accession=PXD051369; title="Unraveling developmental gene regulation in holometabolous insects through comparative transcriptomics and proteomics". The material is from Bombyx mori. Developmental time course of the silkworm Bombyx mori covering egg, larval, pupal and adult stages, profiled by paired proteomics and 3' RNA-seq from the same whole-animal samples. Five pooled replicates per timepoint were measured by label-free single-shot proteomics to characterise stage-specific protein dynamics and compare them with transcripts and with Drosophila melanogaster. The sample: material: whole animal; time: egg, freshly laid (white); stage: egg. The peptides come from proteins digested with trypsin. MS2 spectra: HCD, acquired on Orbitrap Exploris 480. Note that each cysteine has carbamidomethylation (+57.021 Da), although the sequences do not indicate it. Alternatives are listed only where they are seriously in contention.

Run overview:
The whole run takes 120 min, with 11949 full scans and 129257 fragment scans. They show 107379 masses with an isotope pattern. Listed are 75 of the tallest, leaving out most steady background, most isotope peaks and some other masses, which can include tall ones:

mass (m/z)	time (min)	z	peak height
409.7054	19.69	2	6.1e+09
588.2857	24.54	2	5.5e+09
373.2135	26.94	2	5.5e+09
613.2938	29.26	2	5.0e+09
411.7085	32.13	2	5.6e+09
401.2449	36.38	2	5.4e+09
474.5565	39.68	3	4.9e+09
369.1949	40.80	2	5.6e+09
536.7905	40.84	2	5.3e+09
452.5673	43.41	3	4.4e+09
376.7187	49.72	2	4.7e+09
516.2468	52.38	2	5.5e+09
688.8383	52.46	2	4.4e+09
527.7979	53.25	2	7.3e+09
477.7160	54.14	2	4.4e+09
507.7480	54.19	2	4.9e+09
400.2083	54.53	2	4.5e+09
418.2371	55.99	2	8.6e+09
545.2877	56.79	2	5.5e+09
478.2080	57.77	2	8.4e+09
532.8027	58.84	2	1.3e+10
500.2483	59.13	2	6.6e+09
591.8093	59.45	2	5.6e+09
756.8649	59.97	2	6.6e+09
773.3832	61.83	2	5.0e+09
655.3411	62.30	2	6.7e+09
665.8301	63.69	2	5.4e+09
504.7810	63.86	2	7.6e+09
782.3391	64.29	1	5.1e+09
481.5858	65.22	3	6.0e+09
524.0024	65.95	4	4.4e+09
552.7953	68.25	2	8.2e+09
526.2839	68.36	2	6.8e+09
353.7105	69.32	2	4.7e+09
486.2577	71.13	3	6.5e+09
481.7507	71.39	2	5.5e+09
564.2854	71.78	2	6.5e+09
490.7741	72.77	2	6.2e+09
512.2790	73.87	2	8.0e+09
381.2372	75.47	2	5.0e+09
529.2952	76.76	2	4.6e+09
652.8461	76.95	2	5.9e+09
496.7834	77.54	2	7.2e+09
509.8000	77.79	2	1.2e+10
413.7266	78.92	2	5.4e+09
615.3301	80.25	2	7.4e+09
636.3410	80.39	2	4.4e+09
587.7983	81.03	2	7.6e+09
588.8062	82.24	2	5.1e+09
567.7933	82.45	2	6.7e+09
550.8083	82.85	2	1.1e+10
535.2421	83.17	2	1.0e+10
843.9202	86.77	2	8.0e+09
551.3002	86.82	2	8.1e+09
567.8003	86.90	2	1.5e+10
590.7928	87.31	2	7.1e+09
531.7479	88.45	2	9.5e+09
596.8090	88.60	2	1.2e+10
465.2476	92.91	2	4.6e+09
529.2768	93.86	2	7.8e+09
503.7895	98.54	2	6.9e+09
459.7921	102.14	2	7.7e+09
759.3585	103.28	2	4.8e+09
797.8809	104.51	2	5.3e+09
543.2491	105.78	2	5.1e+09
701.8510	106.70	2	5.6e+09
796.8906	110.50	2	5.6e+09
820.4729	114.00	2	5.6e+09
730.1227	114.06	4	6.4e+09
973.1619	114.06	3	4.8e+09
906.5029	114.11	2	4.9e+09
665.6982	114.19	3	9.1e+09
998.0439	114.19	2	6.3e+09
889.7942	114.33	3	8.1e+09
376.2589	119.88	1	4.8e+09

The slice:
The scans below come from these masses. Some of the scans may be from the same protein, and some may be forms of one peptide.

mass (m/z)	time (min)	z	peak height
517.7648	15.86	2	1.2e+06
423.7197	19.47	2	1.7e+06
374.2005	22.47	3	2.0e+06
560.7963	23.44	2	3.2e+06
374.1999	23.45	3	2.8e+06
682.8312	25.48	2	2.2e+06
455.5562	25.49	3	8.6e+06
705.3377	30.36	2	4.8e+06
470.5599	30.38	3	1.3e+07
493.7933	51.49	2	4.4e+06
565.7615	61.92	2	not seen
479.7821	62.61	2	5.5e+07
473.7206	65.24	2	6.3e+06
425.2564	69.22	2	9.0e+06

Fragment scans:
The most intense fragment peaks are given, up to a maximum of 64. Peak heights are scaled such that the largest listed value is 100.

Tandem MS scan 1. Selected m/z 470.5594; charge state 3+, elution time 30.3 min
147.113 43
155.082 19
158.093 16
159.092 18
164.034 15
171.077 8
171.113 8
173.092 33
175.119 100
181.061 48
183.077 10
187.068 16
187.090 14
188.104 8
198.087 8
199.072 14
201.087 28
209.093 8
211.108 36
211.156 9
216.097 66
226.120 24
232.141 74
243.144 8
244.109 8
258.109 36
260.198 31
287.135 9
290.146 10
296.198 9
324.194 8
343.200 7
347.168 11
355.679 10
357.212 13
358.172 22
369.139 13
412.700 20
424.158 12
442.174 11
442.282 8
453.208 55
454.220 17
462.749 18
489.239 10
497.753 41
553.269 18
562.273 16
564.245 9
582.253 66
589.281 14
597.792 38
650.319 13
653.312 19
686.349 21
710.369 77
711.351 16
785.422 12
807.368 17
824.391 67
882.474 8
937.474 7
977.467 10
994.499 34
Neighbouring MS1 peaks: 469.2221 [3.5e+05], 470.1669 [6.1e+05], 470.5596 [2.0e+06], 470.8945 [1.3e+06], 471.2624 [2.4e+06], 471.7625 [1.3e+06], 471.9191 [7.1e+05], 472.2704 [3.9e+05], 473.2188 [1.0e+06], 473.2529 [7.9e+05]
Call: SQAEGLNKEYDR
Confidence: 99%
Not ruled out: -
Source protein: Endoplasmic reticulum transmembrane protein (101735495, A0A8R2ANS9)
Assigned peaks:
147.113 43 none
155.082 19 none
158.093 16 y1-NH3
159.092 18 none
164.034 15 none
171.077 8 none
171.113 8 internal GL
173.092 33 internal AE-CO
175.119 100 y1
181.061 48 none
183.077 10 internal AE-H2O
187.068 16 none
187.090 14 none
188.104 8 a2
198.087 8 b2-H2O
199.072 14 b2-NH3
201.087 28 internal AE
209.093 8 none
211.108 36 none
211.156 9 none
216.097 66 b2
226.120 24 none
232.141 74 none
243.144 8 internal NK
244.109 8 none
258.109 36 internal AEG
260.198 31 none
287.135 9 b3
290.146 10 y2
296.198 9 none
324.194 8 none
343.200 7 none
347.168 11 y5-NH3++
355.679 10 y5++
357.212 13 none
358.172 22 none
369.139 13 none
412.700 20 y6++
424.158 12 none
442.174 11 none
442.282 8 none
453.208 55 y3
454.220 17 none
462.749 18 none
489.239 10 y8-NH3++
497.753 41 y8++
553.269 18 y9-H2O++
562.273 16 y9++
564.245 9 y4-H2O
582.253 66 y4
589.281 14 y10-NH3++
597.792 38 y10++
650.319 13 none
653.312 19 y11-NH3++
686.349 21 none
710.369 77 none
711.351 16 none
785.422 12 none
807.368 17 y6-NH3
824.391 67 y6
882.474 8 none
937.474 7 y7
977.467 10 y8-NH3
994.499 34 y8

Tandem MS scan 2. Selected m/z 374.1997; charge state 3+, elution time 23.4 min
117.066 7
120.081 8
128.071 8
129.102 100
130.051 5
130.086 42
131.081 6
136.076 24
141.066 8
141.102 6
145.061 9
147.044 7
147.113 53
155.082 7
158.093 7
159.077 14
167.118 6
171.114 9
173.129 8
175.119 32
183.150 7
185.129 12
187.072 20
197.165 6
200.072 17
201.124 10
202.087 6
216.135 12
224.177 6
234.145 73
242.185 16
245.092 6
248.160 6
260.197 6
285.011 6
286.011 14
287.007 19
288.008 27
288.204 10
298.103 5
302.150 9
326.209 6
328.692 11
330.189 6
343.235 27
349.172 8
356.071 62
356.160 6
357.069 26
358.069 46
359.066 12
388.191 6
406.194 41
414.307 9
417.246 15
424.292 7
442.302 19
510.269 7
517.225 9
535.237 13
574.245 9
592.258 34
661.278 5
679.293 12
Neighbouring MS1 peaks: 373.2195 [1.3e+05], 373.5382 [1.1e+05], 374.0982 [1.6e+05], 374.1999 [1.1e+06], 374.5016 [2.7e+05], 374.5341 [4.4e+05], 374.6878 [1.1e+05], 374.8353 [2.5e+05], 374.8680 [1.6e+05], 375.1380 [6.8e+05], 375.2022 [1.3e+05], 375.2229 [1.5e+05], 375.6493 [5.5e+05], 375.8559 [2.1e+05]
Call: KLTVSGEGDSK
Confidence: 99%
Not ruled out: -
Source protein: Endoplasmic reticulum transmembrane protein (101735495, A0A8R2ANS9)
Assigned peaks:
117.066 7 none
120.081 8 none
128.071 8 none
129.102 100 y1-H2O
130.051 5 none
130.086 42 y1-NH3
131.081 6 none
136.076 24 none
141.066 8 none
141.102 6 none
145.061 9 none
147.044 7 none
147.113 53 y1
155.082 7 none
158.093 7 none
159.077 14 none
167.118 6 none
171.114 9 none
173.129 8 none
175.119 32 none
183.150 7 none
185.129 12 none
187.072 20 none
197.165 6 none
200.072 17 none
201.124 10 none
202.087 6 none
216.135 12 y2-H2O
224.177 6 b2-H2O
234.145 73 y2
242.185 16 b2
245.092 6 none
248.160 6 none
260.197 6 none
285.011 6 none
286.011 14 none
287.007 19 none
288.008 27 none
288.204 10 none
298.103 5 none
302.150 9 none
326.209 6 b3-NH3
328.692 11 none
330.189 6 none
343.235 27 b3
349.172 8 y3
356.071 62 none
356.160 6 none
357.069 26 none
358.069 46 none
359.066 12 none
388.191 6 none
406.194 41 y4
414.307 9 a4
417.246 15 none
424.292 7 b4-H2O
442.302 19 b4
510.269 7 none
517.225 9 y5-H2O
535.237 13 y5
574.245 9 y6-H2O
592.258 34 y6
661.278 5 y7-H2O
679.293 12 y7

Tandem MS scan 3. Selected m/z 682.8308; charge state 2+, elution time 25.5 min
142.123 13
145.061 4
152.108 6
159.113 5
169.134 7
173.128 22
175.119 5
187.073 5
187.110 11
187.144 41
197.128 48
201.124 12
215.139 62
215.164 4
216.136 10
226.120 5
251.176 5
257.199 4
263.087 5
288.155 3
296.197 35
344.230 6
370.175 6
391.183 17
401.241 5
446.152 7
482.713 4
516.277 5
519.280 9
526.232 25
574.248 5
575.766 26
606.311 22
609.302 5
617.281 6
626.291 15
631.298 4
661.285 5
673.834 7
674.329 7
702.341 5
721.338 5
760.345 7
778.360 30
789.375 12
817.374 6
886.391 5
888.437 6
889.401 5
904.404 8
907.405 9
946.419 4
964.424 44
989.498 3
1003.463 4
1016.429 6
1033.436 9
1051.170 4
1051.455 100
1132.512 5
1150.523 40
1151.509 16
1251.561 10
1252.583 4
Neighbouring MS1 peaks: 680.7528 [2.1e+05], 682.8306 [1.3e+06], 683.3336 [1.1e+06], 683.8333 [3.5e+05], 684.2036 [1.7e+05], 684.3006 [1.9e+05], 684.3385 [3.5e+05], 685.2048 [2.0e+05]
Call: LTVSGEGDSKKDE
Confidence: 99%
Not ruled out: -
Source protein: Endoplasmic reticulum transmembrane protein (101735495, A0A8R2ANS9)
Assigned peaks:
142.123 13 none
145.061 4 internal SG
152.108 6 none
159.113 5 internal VS-CO
169.134 7 none
173.128 22 internal TV-CO
175.119 5 none
187.073 5 internal GE
187.110 11 internal VS
187.144 41 a2
197.128 48 b2-H2O
201.124 12 internal TV
215.139 62 b2
215.164 4 none
216.136 10 internal SK
226.120 5 none
251.176 5 none
257.199 4 internal KK
263.087 5 y2
288.155 3 internal TVS
296.197 35 b3-H2O
344.230 6 internal SKK
370.175 6 none
391.183 17 y3
401.241 5 b4
446.152 7 none
482.713 4 y9++
516.277 5 none
519.280 9 y4
526.232 25 y10++
574.248 5 none
575.766 26 y11++
606.311 22 y5
609.302 5 b12++
617.281 6 y12-H2O++
626.291 15 y12++
631.298 4 none
661.285 5 none
673.834 7 none
674.329 7 none
702.341 5 none
721.338 5 y6
760.345 7 y7-H2O
778.360 30 y7
789.375 12 none
817.374 6 none
886.391 5 none
888.437 6 none
889.401 5 none
904.404 8 none
907.405 9 y8
946.419 4 y9-H2O
964.424 44 y9
989.498 3 none
1003.463 4 none
1016.429 6 none
1033.436 9 y10-H2O
1051.170 4 none
1051.455 100 y10
1132.512 5 y11-H2O
1150.523 40 y11
1151.509 16 none
1251.561 10 none
1252.583 4 none

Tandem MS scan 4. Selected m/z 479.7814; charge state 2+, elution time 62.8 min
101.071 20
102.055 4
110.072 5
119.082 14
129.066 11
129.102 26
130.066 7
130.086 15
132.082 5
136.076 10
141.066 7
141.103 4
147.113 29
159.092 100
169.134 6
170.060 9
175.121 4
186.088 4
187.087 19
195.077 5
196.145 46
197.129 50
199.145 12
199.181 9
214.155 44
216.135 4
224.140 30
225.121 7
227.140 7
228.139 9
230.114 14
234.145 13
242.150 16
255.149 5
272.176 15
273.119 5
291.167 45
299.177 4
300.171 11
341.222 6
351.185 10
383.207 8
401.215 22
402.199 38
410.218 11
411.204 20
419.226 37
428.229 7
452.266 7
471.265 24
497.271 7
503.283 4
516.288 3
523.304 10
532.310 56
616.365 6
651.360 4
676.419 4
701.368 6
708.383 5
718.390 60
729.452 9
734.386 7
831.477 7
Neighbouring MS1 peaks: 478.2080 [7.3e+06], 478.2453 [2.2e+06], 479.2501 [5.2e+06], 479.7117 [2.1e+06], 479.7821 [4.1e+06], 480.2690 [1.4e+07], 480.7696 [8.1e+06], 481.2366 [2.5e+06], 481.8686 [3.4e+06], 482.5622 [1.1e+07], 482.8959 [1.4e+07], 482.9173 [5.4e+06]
Call: TQILNLEK
Confidence: 90%
Not ruled out: -
Source protein: Endoplasmic reticulum transmembrane protein (101735495, A0A8R2ANS9)
Assigned peaks:
101.071 20 Imm-Q
102.055 4 Imm-E
110.072 5 none
119.082 14 none
129.066 11 none
129.102 26 y1-H2O
130.066 7 none
130.086 15 y1-NH3
132.082 5 none
136.076 10 none
141.066 7 none
141.103 4 none
147.113 29 y1
159.092 100 none
169.134 6 none
170.060 9 none
175.121 4 none
186.088 4 none
187.087 19 none
195.077 5 none
196.145 46 none
197.129 50 none
199.145 12 none
199.181 9 none
214.155 44 none
216.135 4 none
224.140 30 none
225.121 7 none
227.140 7 none
228.139 9 none
230.114 14 b2
234.145 13 none
242.150 16 none
255.149 5 none
272.176 15 none
273.119 5 none
291.167 45 none
299.177 4 none
300.171 11 y5-NH3++
341.222 6 none
351.185 10 none
383.207 8 none
401.215 22 none
402.199 38 none
410.218 11 none
411.204 20 none
419.226 37 none
428.229 7 none
452.266 7 none
471.265 24 prec-NH3++
497.271 7 none
503.283 4 y4
516.288 3 none
523.304 10 none
532.310 56 none
616.365 6 y5
651.360 4 none
676.419 4 none
701.368 6 none
708.383 5 none
718.390 60 none
729.452 9 y6
734.386 7 none
831.477 7 none

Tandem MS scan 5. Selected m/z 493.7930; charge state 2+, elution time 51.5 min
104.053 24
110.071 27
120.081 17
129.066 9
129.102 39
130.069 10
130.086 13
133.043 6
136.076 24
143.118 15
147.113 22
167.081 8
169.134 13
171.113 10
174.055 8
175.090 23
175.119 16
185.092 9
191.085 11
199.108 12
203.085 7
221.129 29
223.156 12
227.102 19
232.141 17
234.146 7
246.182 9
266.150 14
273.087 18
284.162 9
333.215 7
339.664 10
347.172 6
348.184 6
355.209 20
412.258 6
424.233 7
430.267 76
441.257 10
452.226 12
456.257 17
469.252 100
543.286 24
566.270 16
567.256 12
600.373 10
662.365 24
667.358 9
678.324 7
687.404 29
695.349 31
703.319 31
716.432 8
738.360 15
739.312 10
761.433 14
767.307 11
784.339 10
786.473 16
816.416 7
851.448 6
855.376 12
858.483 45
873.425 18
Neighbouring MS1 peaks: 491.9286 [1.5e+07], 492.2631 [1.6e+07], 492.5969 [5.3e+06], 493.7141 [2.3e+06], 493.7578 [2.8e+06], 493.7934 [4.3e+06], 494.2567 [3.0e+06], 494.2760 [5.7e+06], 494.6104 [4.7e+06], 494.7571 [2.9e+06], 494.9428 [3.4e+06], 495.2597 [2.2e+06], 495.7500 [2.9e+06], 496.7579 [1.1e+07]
Call: KPVTWLSR
Confidence: 90%
Not ruled out: -
Source protein: Ras-related protein Rab-8A (732877, A0A8R2GDM6)
Assigned peaks:
104.053 24 none
110.071 27 none
120.081 17 none
129.066 9 none
129.102 39 none
130.069 10 none
130.086 13 none
133.043 6 none
136.076 24 none
143.118 15 none
147.113 22 none
167.081 8 none
169.134 13 none
171.113 10 none
174.055 8 none
175.090 23 none
175.119 16 y1
185.092 9 none
191.085 11 none
199.108 12 none
203.085 7 none
221.129 29 none
223.156 12 none
227.102 19 none
232.141 17 none
234.146 7 none
246.182 9 none
266.150 14 none
273.087 18 none
284.162 9 none
333.215 7 none
339.664 10 none
347.172 6 none
348.184 6 none
355.209 20 none
412.258 6 none
424.233 7 none
430.267 76 none
441.257 10 none
452.226 12 none
456.257 17 none
469.252 100 none
543.286 24 none
566.270 16 none
567.256 12 none
600.373 10 none
662.365 24 y5
667.358 9 none
678.324 7 none
687.404 29 none
695.349 31 none
703.319 31 none
716.432 8 none
738.360 15 none
739.312 10 none
761.433 14 y6
767.307 11 none
784.339 10 none
786.473 16 none
816.416 7 none
851.448 6 none
855.376 12 none
858.483 45 y7
873.425 18 none
Likely also present: LGLCSPSPR, charge 2, m/z 493.76; its peaks: 171.11: b2, 456.26: y4, 543.29: y5, 703.32: y6, 873.43: y8

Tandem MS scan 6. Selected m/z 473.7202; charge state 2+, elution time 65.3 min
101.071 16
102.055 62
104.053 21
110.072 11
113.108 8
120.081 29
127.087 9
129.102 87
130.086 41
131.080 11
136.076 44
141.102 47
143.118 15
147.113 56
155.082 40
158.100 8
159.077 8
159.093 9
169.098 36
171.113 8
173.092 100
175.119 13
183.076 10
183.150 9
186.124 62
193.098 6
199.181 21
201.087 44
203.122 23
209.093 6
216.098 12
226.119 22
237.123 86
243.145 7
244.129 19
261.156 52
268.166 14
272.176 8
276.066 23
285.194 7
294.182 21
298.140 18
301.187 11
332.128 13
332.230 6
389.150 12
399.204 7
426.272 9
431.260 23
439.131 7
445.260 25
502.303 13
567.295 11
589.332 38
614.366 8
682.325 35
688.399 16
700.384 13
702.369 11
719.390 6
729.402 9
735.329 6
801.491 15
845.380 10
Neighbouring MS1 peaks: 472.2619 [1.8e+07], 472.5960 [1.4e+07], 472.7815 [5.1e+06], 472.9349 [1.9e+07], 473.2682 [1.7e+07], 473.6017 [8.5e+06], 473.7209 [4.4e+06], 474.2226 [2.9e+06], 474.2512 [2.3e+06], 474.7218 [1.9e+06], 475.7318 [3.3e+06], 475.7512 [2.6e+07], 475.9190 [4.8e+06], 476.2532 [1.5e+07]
Call: TYDCLFK
Confidence: 99%
Not ruled out: -
Source protein: Ras-related protein Rab-8A (732877, A0A8R2GDM6)
Assigned peaks:
101.071 16 none
102.055 62 none
104.053 21 none
110.072 11 none
113.108 8 none
120.081 29 Imm-F
127.087 9 none
129.102 87 y1-H2O
130.086 41 y1-NH3
131.080 11 none
136.076 44 Imm-Y
141.102 47 none
143.118 15 none
147.113 56 y1
155.082 40 none
158.100 8 none
159.077 8 none
159.093 9 none
169.098 36 none
171.113 8 none
173.092 100 none
175.119 13 none
183.076 10 none
183.150 9 none
186.124 62 none
193.098 6 none
199.181 21 none
201.087 44 none
203.122 23 none
209.093 6 none
216.098 12 none
226.119 22 none
237.123 86 a2
243.145 7 none
244.129 19 none
261.156 52 none
268.166 14 none
272.176 8 none
276.066 23 none
285.194 7 none
294.182 21 y2
298.140 18 none
301.187 11 none
332.128 13 none
332.230 6 none
389.150 12 internal DCL
399.204 7 none
426.272 9 none
431.260 23 none
439.131 7 internal YDC
445.260 25 none
502.303 13 none
567.295 11 y4
589.332 38 none
614.366 8 none
682.325 35 y5
688.399 16 none
700.384 13 none
702.369 11 none
719.390 6 none
729.402 9 none
735.329 6 none
801.491 15 none
845.380 10 y6

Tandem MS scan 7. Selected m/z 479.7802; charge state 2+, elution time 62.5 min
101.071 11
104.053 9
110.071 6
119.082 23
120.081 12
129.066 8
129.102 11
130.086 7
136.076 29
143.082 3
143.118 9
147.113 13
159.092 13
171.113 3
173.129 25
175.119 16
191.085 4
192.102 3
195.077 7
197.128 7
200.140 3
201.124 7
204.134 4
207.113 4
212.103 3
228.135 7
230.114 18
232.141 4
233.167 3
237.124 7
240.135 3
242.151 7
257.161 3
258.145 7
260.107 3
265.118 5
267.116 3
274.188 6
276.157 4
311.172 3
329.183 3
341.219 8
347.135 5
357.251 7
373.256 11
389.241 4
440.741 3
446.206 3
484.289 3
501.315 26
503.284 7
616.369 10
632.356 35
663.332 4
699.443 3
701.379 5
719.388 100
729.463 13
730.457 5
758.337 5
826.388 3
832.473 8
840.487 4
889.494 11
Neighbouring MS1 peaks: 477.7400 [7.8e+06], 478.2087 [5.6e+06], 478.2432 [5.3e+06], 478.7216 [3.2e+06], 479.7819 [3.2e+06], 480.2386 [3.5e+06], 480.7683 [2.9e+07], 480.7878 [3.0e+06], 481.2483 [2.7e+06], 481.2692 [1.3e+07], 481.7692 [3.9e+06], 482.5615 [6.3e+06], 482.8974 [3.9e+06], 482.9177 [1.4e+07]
Same precursor as scan 4 and at about the same time. The peaks in common include scan 4's b2, y1, y4 and y5.
Call: TQILNLEK
Confidence: 90%
Not ruled out: -
Source protein: Endoplasmic reticulum transmembrane protein (101735495, A0A8R2ANS9)
Assigned peaks:
101.071 11 Imm-Q
104.053 9 none
110.071 6 none
119.082 23 none
120.081 12 none
129.066 8 none
129.102 11 y1-H2O
130.086 7 y1-NH3
136.076 29 none
143.082 3 none
143.118 9 none
147.113 13 y1
159.092 13 none
171.113 3 none
173.129 25 none
175.119 16 none
191.085 4 none
192.102 3 none
195.077 7 none
197.128 7 none
200.140 3 none
201.124 7 none
204.134 4 none
207.113 4 none
212.103 3 b2-H2O
228.135 7 none
230.114 18 b2
232.141 4 none
233.167 3 none
237.124 7 none
240.135 3 none
242.151 7 none
257.161 3 none
258.145 7 y2-H2O
260.107 3 none
265.118 5 none
267.116 3 none
274.188 6 none
276.157 4 y2
311.172 3 none
329.183 3 none
341.219 8 none
347.135 5 none
357.251 7 none
373.256 11 none
389.241 4 y3
440.741 3 none
446.206 3 none
484.289 3 none
501.315 26 none
503.284 7 y4
616.369 10 y5
632.356 35 none
663.332 4 none
699.443 3 none
701.379 5 none
719.388 100 none
729.463 13 none
730.457 5 none
758.337 5 none
826.388 3 none
832.473 8 none
840.487 4 y7-NH3
889.494 11 none
Likely also present: AGLSMQVVR, charge 2, m/z 480.77; its peaks: 129.07: b2, 175.12: y1, 242.15: b3, 274.19: y2, 329.18: b4, 373.26: y3, 501.32: y4, 632.36: y5, 719.39: y6, 832.47: y7, 889.49: y8

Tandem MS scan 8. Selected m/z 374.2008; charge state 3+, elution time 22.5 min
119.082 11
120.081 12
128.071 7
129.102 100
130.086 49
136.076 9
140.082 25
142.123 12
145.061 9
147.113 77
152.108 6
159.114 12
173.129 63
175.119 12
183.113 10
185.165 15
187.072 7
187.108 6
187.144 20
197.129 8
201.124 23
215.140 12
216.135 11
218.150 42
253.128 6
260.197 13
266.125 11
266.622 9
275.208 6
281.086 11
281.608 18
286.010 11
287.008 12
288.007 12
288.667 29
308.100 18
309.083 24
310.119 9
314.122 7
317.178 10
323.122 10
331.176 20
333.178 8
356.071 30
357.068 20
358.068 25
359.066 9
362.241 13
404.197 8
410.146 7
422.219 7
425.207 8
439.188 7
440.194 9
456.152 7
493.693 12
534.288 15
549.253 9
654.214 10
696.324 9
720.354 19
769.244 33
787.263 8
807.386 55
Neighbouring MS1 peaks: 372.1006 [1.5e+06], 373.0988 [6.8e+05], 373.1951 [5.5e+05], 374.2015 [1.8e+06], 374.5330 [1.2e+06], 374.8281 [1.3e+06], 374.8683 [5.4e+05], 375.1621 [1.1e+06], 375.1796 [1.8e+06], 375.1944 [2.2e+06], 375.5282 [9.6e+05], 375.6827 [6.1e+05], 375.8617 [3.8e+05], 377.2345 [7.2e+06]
Relative to scan 3, the neutral mass is about 244.07 Da lighter. Recurring here: scan 3's b2. Moved by the same mass: that scan's y3 to 147.11 (y1 here), y4 to 275.21 (y2 here), y5 to 362.24 (y3 here), y7 to 534.29 (y5 here), y9 to 720.35 (y7 here).
Call: LTVSGEGDSKK
Confidence: 99%
Not ruled out: -
Source protein: Endoplasmic reticulum transmembrane protein (101735495, A0A8R2ANS9)
Assigned peaks:
119.082 11 none
120.081 12 none
128.071 7 none
129.102 100 y1-H2O
130.086 49 y1-NH3
136.076 9 none
140.082 25 none
142.123 12 none
145.061 9 none
147.113 77 y1
152.108 6 none
159.114 12 none
173.129 63 none
175.119 12 none
183.113 10 none
185.165 15 none
187.072 7 none
187.108 6 none
187.144 20 a2
197.129 8 b2-H2O
201.124 23 none
215.140 12 b2
216.135 11 none
218.150 42 none
253.128 6 none
260.197 13 none
266.125 11 none
266.622 9 none
275.208 6 y2
281.086 11 none
281.608 18 none
286.010 11 none
287.008 12 none
288.007 12 none
288.667 29 none
308.100 18 none
309.083 24 none
310.119 9 none
314.122 7 none
317.178 10 none
323.122 10 none
331.176 20 none
333.178 8 none
356.071 30 none
357.068 20 none
358.068 25 none
359.066 9 none
362.241 13 y3
404.197 8 y8++
410.146 7 none
422.219 7 none
425.207 8 none
439.188 7 none
440.194 9 none
456.152 7 none
493.693 12 none
534.288 15 y5
549.253 9 none
654.214 10 none
696.324 9 none
720.354 19 y7
769.244 33 none
787.263 8 none
807.386 55 y8

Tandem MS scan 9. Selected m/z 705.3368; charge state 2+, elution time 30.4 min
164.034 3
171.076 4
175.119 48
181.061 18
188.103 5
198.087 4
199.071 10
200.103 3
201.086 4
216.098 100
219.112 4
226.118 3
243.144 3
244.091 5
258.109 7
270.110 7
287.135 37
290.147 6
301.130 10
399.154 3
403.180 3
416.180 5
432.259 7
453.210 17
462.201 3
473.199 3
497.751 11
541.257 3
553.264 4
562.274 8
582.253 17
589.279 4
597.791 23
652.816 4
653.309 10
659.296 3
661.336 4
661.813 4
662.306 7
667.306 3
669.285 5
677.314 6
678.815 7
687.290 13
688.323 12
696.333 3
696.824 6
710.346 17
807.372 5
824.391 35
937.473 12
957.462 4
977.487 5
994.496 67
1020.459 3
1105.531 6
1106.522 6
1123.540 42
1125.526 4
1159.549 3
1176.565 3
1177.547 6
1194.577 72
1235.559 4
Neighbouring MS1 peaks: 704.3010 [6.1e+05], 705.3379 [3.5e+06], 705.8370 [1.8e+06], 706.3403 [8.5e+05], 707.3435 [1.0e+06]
Same neutral mass as scan 1, at another charge and at about the same time. Recurring here: that scan's y3, y4, y6, y7, y8, y8++, y9++ and y10++.
Call: SQAEGLNKEYDR
Confidence: 99%
Not ruled out: -
Source protein: Endoplasmic reticulum transmembrane protein (101735495, A0A8R2ANS9)
Assigned peaks:
164.034 3 none
171.076 4 none
175.119 48 y1
181.061 18 none
188.103 5 a2
198.087 4 b2-H2O
199.071 10 b2-NH3
200.103 3 internal QA
201.086 4 internal AE
216.098 100 b2
219.112 4 none
226.118 3 none
243.144 3 internal NK
244.091 5 none
258.109 7 internal AEG
270.110 7 b3-NH3
287.135 37 b3
290.147 6 y2
301.130 10 none
399.154 3 b4-NH3
403.180 3 none
416.180 5 b4
432.259 7 none
453.210 17 y3
462.201 3 none
473.199 3 b5
497.751 11 y8++
541.257 3 none
553.264 4 y9-H2O++
562.274 8 y9++
582.253 17 y4
589.279 4 y10-NH3++
597.791 23 y10++
652.816 4 y11-H2O++
653.309 10 y11-NH3++
659.296 3 none
661.336 4 none
661.813 4 none
662.306 7 none
667.306 3 none
669.285 5 none
677.314 6 none
678.815 7 none
687.290 13 none
688.323 12 none
696.333 3 prec-H2O++
696.824 6 prec-NH3++
710.346 17 y5
807.372 5 y6-NH3
824.391 35 y6
937.473 12 y7
957.462 4 b9
977.487 5 none
994.496 67 y8
1020.459 3 none
1105.531 6 y9-H2O
1106.522 6 y9-NH3
1123.540 42 y9
1125.526 4 none
1159.549 3 none
1176.565 3 y10-H2O
1177.547 6 y10-NH3
1194.577 72 y10
1235.559 4 b11

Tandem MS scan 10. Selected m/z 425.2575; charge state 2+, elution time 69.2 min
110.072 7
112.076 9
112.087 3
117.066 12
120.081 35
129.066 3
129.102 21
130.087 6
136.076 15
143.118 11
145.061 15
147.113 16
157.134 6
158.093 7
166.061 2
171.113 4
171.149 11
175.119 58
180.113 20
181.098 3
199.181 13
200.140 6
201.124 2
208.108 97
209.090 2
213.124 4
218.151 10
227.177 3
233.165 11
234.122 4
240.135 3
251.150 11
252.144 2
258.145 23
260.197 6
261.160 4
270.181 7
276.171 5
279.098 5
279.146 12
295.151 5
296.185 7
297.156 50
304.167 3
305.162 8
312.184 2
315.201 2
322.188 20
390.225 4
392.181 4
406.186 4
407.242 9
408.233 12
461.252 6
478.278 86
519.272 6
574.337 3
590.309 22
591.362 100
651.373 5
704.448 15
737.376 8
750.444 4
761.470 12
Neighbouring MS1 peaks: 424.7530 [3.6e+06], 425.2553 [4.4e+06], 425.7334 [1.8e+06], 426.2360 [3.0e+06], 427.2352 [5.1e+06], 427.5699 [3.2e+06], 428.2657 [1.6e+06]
Call: VVDYLLK
Confidence: 90%
Not ruled out: -
Source protein: Endoplasmic reticulum junction formation protein lunapark (A0A8R2R579)
Assigned peaks:
110.072 7 none
112.076 9 none
112.087 3 none
117.066 12 none
120.081 35 none
129.066 3 none
129.102 21 y1-H2O
130.087 6 y1-NH3
136.076 15 Imm-Y
143.118 11 none
145.061 15 none
147.113 16 y1
157.134 6 none
158.093 7 none
166.061 2 none
171.113 4 none
171.149 11 a2
175.119 58 none
180.113 20 none
181.098 3 none
199.181 13 none
200.140 6 none
201.124 2 none
208.108 97 none
209.090 2 none
213.124 4 none
218.151 10 none
227.177 3 none
233.165 11 none
234.122 4 none
240.135 3 none
251.150 11 none
252.144 2 none
258.145 23 none
260.197 6 y2
261.160 4 none
270.181 7 none
276.171 5 none
279.098 5 none
279.146 12 none
295.151 5 none
296.185 7 none
297.156 50 none
304.167 3 none
305.162 8 none
312.184 2 none
315.201 2 none
322.188 20 none
390.225 4 none
392.181 4 none
406.186 4 none
407.242 9 none
408.233 12 none
461.252 6 none
478.278 86 none
519.272 6 none
574.337 3 none
590.309 22 none
591.362 100 none
651.373 5 y5
704.448 15 none
737.376 8 none
750.444 4 y6
761.470 12 none

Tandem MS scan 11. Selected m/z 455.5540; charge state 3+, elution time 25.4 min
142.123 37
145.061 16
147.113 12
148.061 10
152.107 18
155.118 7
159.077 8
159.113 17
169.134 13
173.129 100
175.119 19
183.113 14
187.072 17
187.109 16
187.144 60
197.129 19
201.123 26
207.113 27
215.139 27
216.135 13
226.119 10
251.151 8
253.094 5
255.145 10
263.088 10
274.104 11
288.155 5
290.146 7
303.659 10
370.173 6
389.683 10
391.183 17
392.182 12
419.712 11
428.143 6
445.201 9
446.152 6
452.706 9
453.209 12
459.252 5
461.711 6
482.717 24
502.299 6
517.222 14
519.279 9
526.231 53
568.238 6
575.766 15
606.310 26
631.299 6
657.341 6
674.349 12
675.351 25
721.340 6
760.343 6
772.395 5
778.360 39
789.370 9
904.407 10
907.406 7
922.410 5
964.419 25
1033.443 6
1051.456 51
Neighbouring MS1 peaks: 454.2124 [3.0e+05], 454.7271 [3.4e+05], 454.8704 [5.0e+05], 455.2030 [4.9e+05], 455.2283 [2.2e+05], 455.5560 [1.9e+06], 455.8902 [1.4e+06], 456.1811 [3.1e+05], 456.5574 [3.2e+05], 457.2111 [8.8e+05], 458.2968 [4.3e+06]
The same neutral mass as scan 3, in a different charge state and at about the same time. The peaks in common include scan 3's y6, y7, y8, y9, y9++, y10, y10++ and y11++.
Call: LTVSGEGDSKKDE
Confidence: 90%
Not ruled out: -
Source protein: Endoplasmic reticulum transmembrane protein (101735495, A0A8R2ANS9)
Assigned peaks:
142.123 37 none
145.061 16 internal SG
147.113 12 none
148.061 10 y1
152.107 18 none
155.118 7 none
159.077 8 internal GE-CO
159.113 17 internal VS-CO
169.134 13 none
173.129 100 internal TV-CO
175.119 19 none
183.113 14 internal TV-H2O
187.072 17 internal GE
187.109 16 internal VS
187.144 60 a2
197.129 19 b2-H2O
201.123 26 internal TV
207.113 27 none
215.139 27 b2
216.135 13 internal SK
226.119 10 none
251.151 8 none
253.094 5 none
255.145 10 none
263.088 10 y2
274.104 11 internal SGE
288.155 5 internal TVS
290.146 7 none
303.659 10 y5++
370.173 6 none
389.683 10 y7++
391.183 17 y3
392.182 12 none
419.712 11 none
428.143 6 none
445.201 9 y8-H2O++
446.152 6 none
452.706 9 none
453.209 12 none
459.252 5 none
461.711 6 none
482.717 24 y9++
502.299 6 none
517.222 14 y10-H2O++
519.279 9 y4
526.231 53 y10++
568.238 6 none
575.766 15 y11++
606.310 26 y5
631.299 6 none
657.341 6 none
674.349 12 none
675.351 25 none
721.340 6 y6
760.343 6 y7-H2O
772.395 5 none
778.360 39 y7
789.370 9 none
904.407 10 none
907.406 7 y8
922.410 5 none
964.419 25 y9
1033.443 6 y10-H2O
1051.456 51 y10

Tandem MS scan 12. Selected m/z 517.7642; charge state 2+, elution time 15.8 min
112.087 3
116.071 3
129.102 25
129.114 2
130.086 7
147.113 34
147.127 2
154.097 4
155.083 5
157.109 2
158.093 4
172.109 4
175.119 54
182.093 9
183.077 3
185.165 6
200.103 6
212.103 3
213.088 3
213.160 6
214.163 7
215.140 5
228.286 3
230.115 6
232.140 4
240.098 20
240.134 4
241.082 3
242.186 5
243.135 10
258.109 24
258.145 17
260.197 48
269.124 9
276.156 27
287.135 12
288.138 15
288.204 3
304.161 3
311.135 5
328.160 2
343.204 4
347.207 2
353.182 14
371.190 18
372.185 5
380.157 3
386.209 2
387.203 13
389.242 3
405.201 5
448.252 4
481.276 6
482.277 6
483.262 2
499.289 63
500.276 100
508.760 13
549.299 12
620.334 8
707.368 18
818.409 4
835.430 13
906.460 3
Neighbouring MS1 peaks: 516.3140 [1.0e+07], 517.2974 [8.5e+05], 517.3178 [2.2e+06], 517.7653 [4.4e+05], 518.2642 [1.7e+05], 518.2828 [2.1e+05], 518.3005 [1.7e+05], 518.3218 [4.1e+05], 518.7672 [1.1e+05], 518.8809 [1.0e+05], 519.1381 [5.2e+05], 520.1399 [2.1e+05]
Call: QAQSATTTAR
Confidence: 99%
Not ruled out: -
Source protein: Endoplasmic reticulum transmembrane protein (101735495, A0A8R2ANS9)
Assigned peaks:
112.087 3 Imm-R-NH3
116.071 3 none
129.102 25 none
129.114 2 Imm-R
130.086 7 none
147.113 34 none
147.127 2 none
154.097 4 none
155.083 5 none
157.109 2 y1-H2O
158.093 4 y1-NH3
172.109 4 a2
175.119 54 y1
182.093 9 b2-H2O
183.077 3 b2-NH3
185.165 6 none
200.103 6 b2
212.103 3 none
213.088 3 none
213.160 6 none
214.163 7 none
215.140 5 none
228.286 3 none
230.115 6 none
232.140 4 none
240.098 20 none
240.134 4 none
241.082 3 none
242.186 5 none
243.135 10 none
258.109 24 none
258.145 17 none
260.197 48 none
269.124 9 internal AQS-H2O
276.156 27 none
287.135 12 internal AQS
288.138 15 none
288.204 3 none
304.161 3 none
311.135 5 b3-NH3
328.160 2 b3
343.204 4 none
347.207 2 y3
353.182 14 none
371.190 18 none
372.185 5 none
380.157 3 none
386.209 2 none
387.203 13 none
389.242 3 none
405.201 5 none
448.252 4 y4
481.276 6 none
482.277 6 none
483.262 2 none
499.289 63 none
500.276 100 none
508.760 13 prec-H2O++
549.299 12 y5
620.334 8 y6
707.368 18 y7
818.409 4 y8-NH3
835.430 13 y8
906.460 3 y9

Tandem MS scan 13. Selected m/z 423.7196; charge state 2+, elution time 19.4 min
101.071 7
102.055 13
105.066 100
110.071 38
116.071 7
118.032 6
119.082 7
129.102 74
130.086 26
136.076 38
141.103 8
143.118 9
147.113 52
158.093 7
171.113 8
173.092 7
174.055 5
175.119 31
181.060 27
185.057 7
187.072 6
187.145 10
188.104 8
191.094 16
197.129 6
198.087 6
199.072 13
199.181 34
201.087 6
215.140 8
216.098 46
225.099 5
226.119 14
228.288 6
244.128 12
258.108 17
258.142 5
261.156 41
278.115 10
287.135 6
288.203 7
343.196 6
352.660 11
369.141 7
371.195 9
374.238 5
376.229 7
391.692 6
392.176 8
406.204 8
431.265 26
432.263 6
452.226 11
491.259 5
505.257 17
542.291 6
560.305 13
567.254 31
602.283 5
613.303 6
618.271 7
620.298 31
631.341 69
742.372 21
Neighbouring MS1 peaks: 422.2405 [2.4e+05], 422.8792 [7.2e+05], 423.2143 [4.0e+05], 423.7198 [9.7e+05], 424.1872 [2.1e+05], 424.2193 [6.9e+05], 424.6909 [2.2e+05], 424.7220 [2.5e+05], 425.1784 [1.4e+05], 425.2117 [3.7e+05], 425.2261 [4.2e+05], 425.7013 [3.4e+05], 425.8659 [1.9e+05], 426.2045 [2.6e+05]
Against scan 1, this peptide measures about 563.23 Da lighter. The peaks in common include that scan's b2 and b3. Moved by the same mass: scan 1's y6 to 261.16 (y2 here), y7 to 374.24 (y3 here), y8 to 431.27 (y4 here).
Call: SQAEGLNK
Confidence: 95%
Not ruled out: -
Source protein: Endoplasmic reticulum transmembrane protein (101735495, A0A8R2ANS9)
Assigned peaks:
101.071 7 Imm-Q
102.055 13 Imm-E
105.066 100 none
110.071 38 none
116.071 7 none
118.032 6 none
119.082 7 none
129.102 74 y1-H2O
130.086 26 y1-NH3
136.076 38 none
141.103 8 none
143.118 9 none
147.113 52 y1
158.093 7 none
171.113 8 none
173.092 7 none
174.055 5 none
175.119 31 none
181.060 27 none
185.057 7 none
187.072 6 none
187.145 10 none
188.104 8 a2
191.094 16 none
197.129 6 none
198.087 6 b2-H2O
199.072 13 b2-NH3
199.181 34 none
201.087 6 none
215.140 8 none
216.098 46 b2
225.099 5 none
226.119 14 none
228.288 6 none
244.128 12 y2-NH3
258.108 17 internal AEG
258.142 5 none
261.156 41 y2
278.115 10 none
287.135 6 b3
288.203 7 none
343.196 6 none
352.660 11 none
369.141 7 none
371.195 9 y7-H2O++
374.238 5 y3
376.229 7 none
391.692 6 none
392.176 8 none
406.204 8 none
431.265 26 y4
432.263 6 none
452.226 11 none
491.259 5 none
505.257 17 none
542.291 6 y5-H2O
560.305 13 y5
567.254 31 none
602.283 5 none
613.303 6 none
618.271 7 none
620.298 31 none
631.341 69 y6
742.372 21 y7-NH3

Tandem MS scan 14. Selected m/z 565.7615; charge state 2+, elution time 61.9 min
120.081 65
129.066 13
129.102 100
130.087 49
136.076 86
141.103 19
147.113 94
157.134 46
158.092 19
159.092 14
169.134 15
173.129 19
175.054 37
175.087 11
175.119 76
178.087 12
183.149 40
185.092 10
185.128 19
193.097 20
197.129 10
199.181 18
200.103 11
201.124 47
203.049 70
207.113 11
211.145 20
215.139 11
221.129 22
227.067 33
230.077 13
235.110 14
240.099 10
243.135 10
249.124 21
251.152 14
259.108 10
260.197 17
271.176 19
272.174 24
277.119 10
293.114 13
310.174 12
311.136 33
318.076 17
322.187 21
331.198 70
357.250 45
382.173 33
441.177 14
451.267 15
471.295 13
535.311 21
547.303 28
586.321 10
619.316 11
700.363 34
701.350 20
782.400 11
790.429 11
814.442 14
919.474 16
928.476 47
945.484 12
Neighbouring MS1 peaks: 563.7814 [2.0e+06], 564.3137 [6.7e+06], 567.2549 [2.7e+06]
Call: (+42.01)-CDINDNPIK
Confidence: 99%
Not ruled out: -
Source protein: Ubiquitin-like domain-containing CTD phosphatase 1 (101735460, A0A8R1WGY7)
Assigned peaks:
120.081 65 none
129.066 13 none
129.102 100 y1-H2O
130.087 49 y1-NH3
136.076 86 none
141.103 19 none
147.113 94 y1
157.134 46 none
158.092 19 none
159.092 14 none
169.134 15 none
173.129 19 none
175.054 37 a1
175.087 11 none
175.119 76 none
178.087 12 none
183.149 40 none
185.092 10 none
185.128 19 none
193.097 20 none
197.129 10 none
199.181 18 none
200.103 11 none
201.124 47 none
203.049 70 b1
207.113 11 none
211.145 20 none
215.139 11 none
221.129 22 none
227.067 33 none
230.077 13 none
235.110 14 none
240.099 10 none
243.135 10 none
249.124 21 none
251.152 14 none
259.108 10 none
260.197 17 y2
271.176 19 none
272.174 24 none
277.119 10 none
293.114 13 none
310.174 12 none
311.136 33 none
318.076 17 b2
322.187 21 none
331.198 70 none
357.250 45 y3
382.173 33 none
441.177 14 none
451.267 15 none
471.295 13 y4
535.311 21 none
547.303 28 none
586.321 10 y5
619.316 11 none
700.363 34 y6
701.350 20 none
782.400 11 none
790.429 11 none
814.442 14 none
919.474 16 none
928.476 47 y8
945.484 12 none

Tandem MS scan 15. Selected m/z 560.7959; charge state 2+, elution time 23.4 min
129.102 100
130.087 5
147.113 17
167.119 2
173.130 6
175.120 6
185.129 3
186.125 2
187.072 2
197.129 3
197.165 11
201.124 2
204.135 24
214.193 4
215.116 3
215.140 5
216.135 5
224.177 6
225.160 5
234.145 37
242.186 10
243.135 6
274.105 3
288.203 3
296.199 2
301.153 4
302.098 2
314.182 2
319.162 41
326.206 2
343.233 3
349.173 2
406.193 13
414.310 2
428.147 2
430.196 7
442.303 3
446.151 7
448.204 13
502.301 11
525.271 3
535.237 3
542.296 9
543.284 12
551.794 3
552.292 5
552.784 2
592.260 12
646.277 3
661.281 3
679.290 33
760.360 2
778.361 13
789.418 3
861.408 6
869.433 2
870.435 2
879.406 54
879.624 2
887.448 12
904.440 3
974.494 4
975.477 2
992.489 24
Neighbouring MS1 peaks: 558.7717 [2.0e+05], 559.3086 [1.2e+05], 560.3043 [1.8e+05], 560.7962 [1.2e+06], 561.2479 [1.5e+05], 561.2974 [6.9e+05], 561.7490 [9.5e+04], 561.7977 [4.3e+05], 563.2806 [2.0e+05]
Same neutral mass as scan 2, in a different charge state and at about the same time. Shared peaks include scan 2's b4, y1, y2, y3, y4, y5, y6 and y7.
Call: KLTVSGEGDSK
Confidence: 99%
Not ruled out: -
Source protein: Endoplasmic reticulum transmembrane protein (101735495, A0A8R2ANS9)
Assigned peaks:
129.102 100 y1-H2O
130.087 5 y1-NH3
147.113 17 y1
167.119 2 none
173.130 6 internal TV-CO
175.120 6 none
185.129 3 none
186.125 2 none
187.072 2 internal GE
197.129 3 internal LT-H2O
197.165 11 none
201.124 2 internal TV
204.135 24 none
214.193 4 a2
215.116 3 none
215.140 5 internal LT
216.135 5 y2-H2O
224.177 6 b2-H2O
225.160 5 b2-NH3
234.145 37 y2
242.186 10 b2
243.135 6 none
274.105 3 internal SGE
288.203 3 none
296.199 2 none
301.153 4 none
302.098 2 internal EGD
314.182 2 none
319.162 41 none
326.206 2 b3-NH3
343.233 3 b3
349.173 2 y3
406.193 13 y4
414.310 2 a4
428.147 2 none
430.196 7 none
442.303 3 b4
446.151 7 none
448.204 13 none
502.301 11 none
525.271 3 none
535.237 3 y5
542.296 9 none
543.284 12 none
551.794 3 prec-H2O++
552.292 5 prec-NH3++
552.784 2 none
592.260 12 y6
646.277 3 none
661.281 3 y7-H2O
679.290 33 y7
760.360 2 none
778.361 13 y8
789.418 3 none
861.408 6 none
869.433 2 b9-H2O
870.435 2 b9-H2O M+1
879.406 54 y9
879.624 2 none
887.448 12 b9
904.440 3 none
974.494 4 b10
975.477 2 y10-NH3
992.489 24 y10

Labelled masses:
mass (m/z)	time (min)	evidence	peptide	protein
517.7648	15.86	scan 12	QAQSATTTAR	Endoplasmic reticulum transmembrane protein (A0A8R2ANS9)
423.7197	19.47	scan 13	SQAEGLNK	Endoplasmic reticulum transmembrane protein (A0A8R2ANS9)
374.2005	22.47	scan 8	LTVSGEGDSKK	Endoplasmic reticulum transmembrane protein (A0A8R2ANS9)
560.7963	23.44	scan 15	KLTVSGEGDSK	Endoplasmic reticulum transmembrane protein (A0A8R2ANS9)
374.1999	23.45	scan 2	KLTVSGEGDSK	Endoplasmic reticulum transmembrane protein (A0A8R2ANS9)
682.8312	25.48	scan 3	LTVSGEGDSKKDE	Endoplasmic reticulum transmembrane protein (A0A8R2ANS9)
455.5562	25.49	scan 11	LTVSGEGDSKKDE	Endoplasmic reticulum transmembrane protein (A0A8R2ANS9)
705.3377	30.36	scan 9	SQAEGLNKEYDR	Endoplasmic reticulum transmembrane protein (A0A8R2ANS9)
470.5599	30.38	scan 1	SQAEGLNKEYDR	Endoplasmic reticulum transmembrane protein (A0A8R2ANS9)
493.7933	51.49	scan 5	KPVTWLSR	Ras-related protein Rab-8A (A0A8R2GDM6)
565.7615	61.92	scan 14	(+42.01)-CDINDNPIK	Ubiquitin-like domain-containing CTD phosphatase 1 (A0A8R1WGY7)
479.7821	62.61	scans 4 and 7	TQILNLEK	Endoplasmic reticulum transmembrane protein (A0A8R2ANS9)
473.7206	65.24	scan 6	TYDCLFK	Ras-related protein Rab-8A (A0A8R2GDM6)
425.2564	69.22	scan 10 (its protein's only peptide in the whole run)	VVDYLLK	Endoplasmic reticulum junction formation protein lunapark (A0A8R2R579) (rests on one peptide)

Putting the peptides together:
- Scans 1, 2, 3, 4, 7, 8, 9, 11, 12, 13 and 15: 7 peptides of Endoplasmic reticulum transmembrane protein (101735495, A0A8R2ANS9). These scans cover residues 137-146, 168-175, 189-200 and 211-224 of its 224 residues.
- Scans 5 and 6: 2 peptides of Ras-related protein Rab-8A (732877, A0A8R2GDM6). These scans cover residues 4-10 and 200-207 of its 211 residues.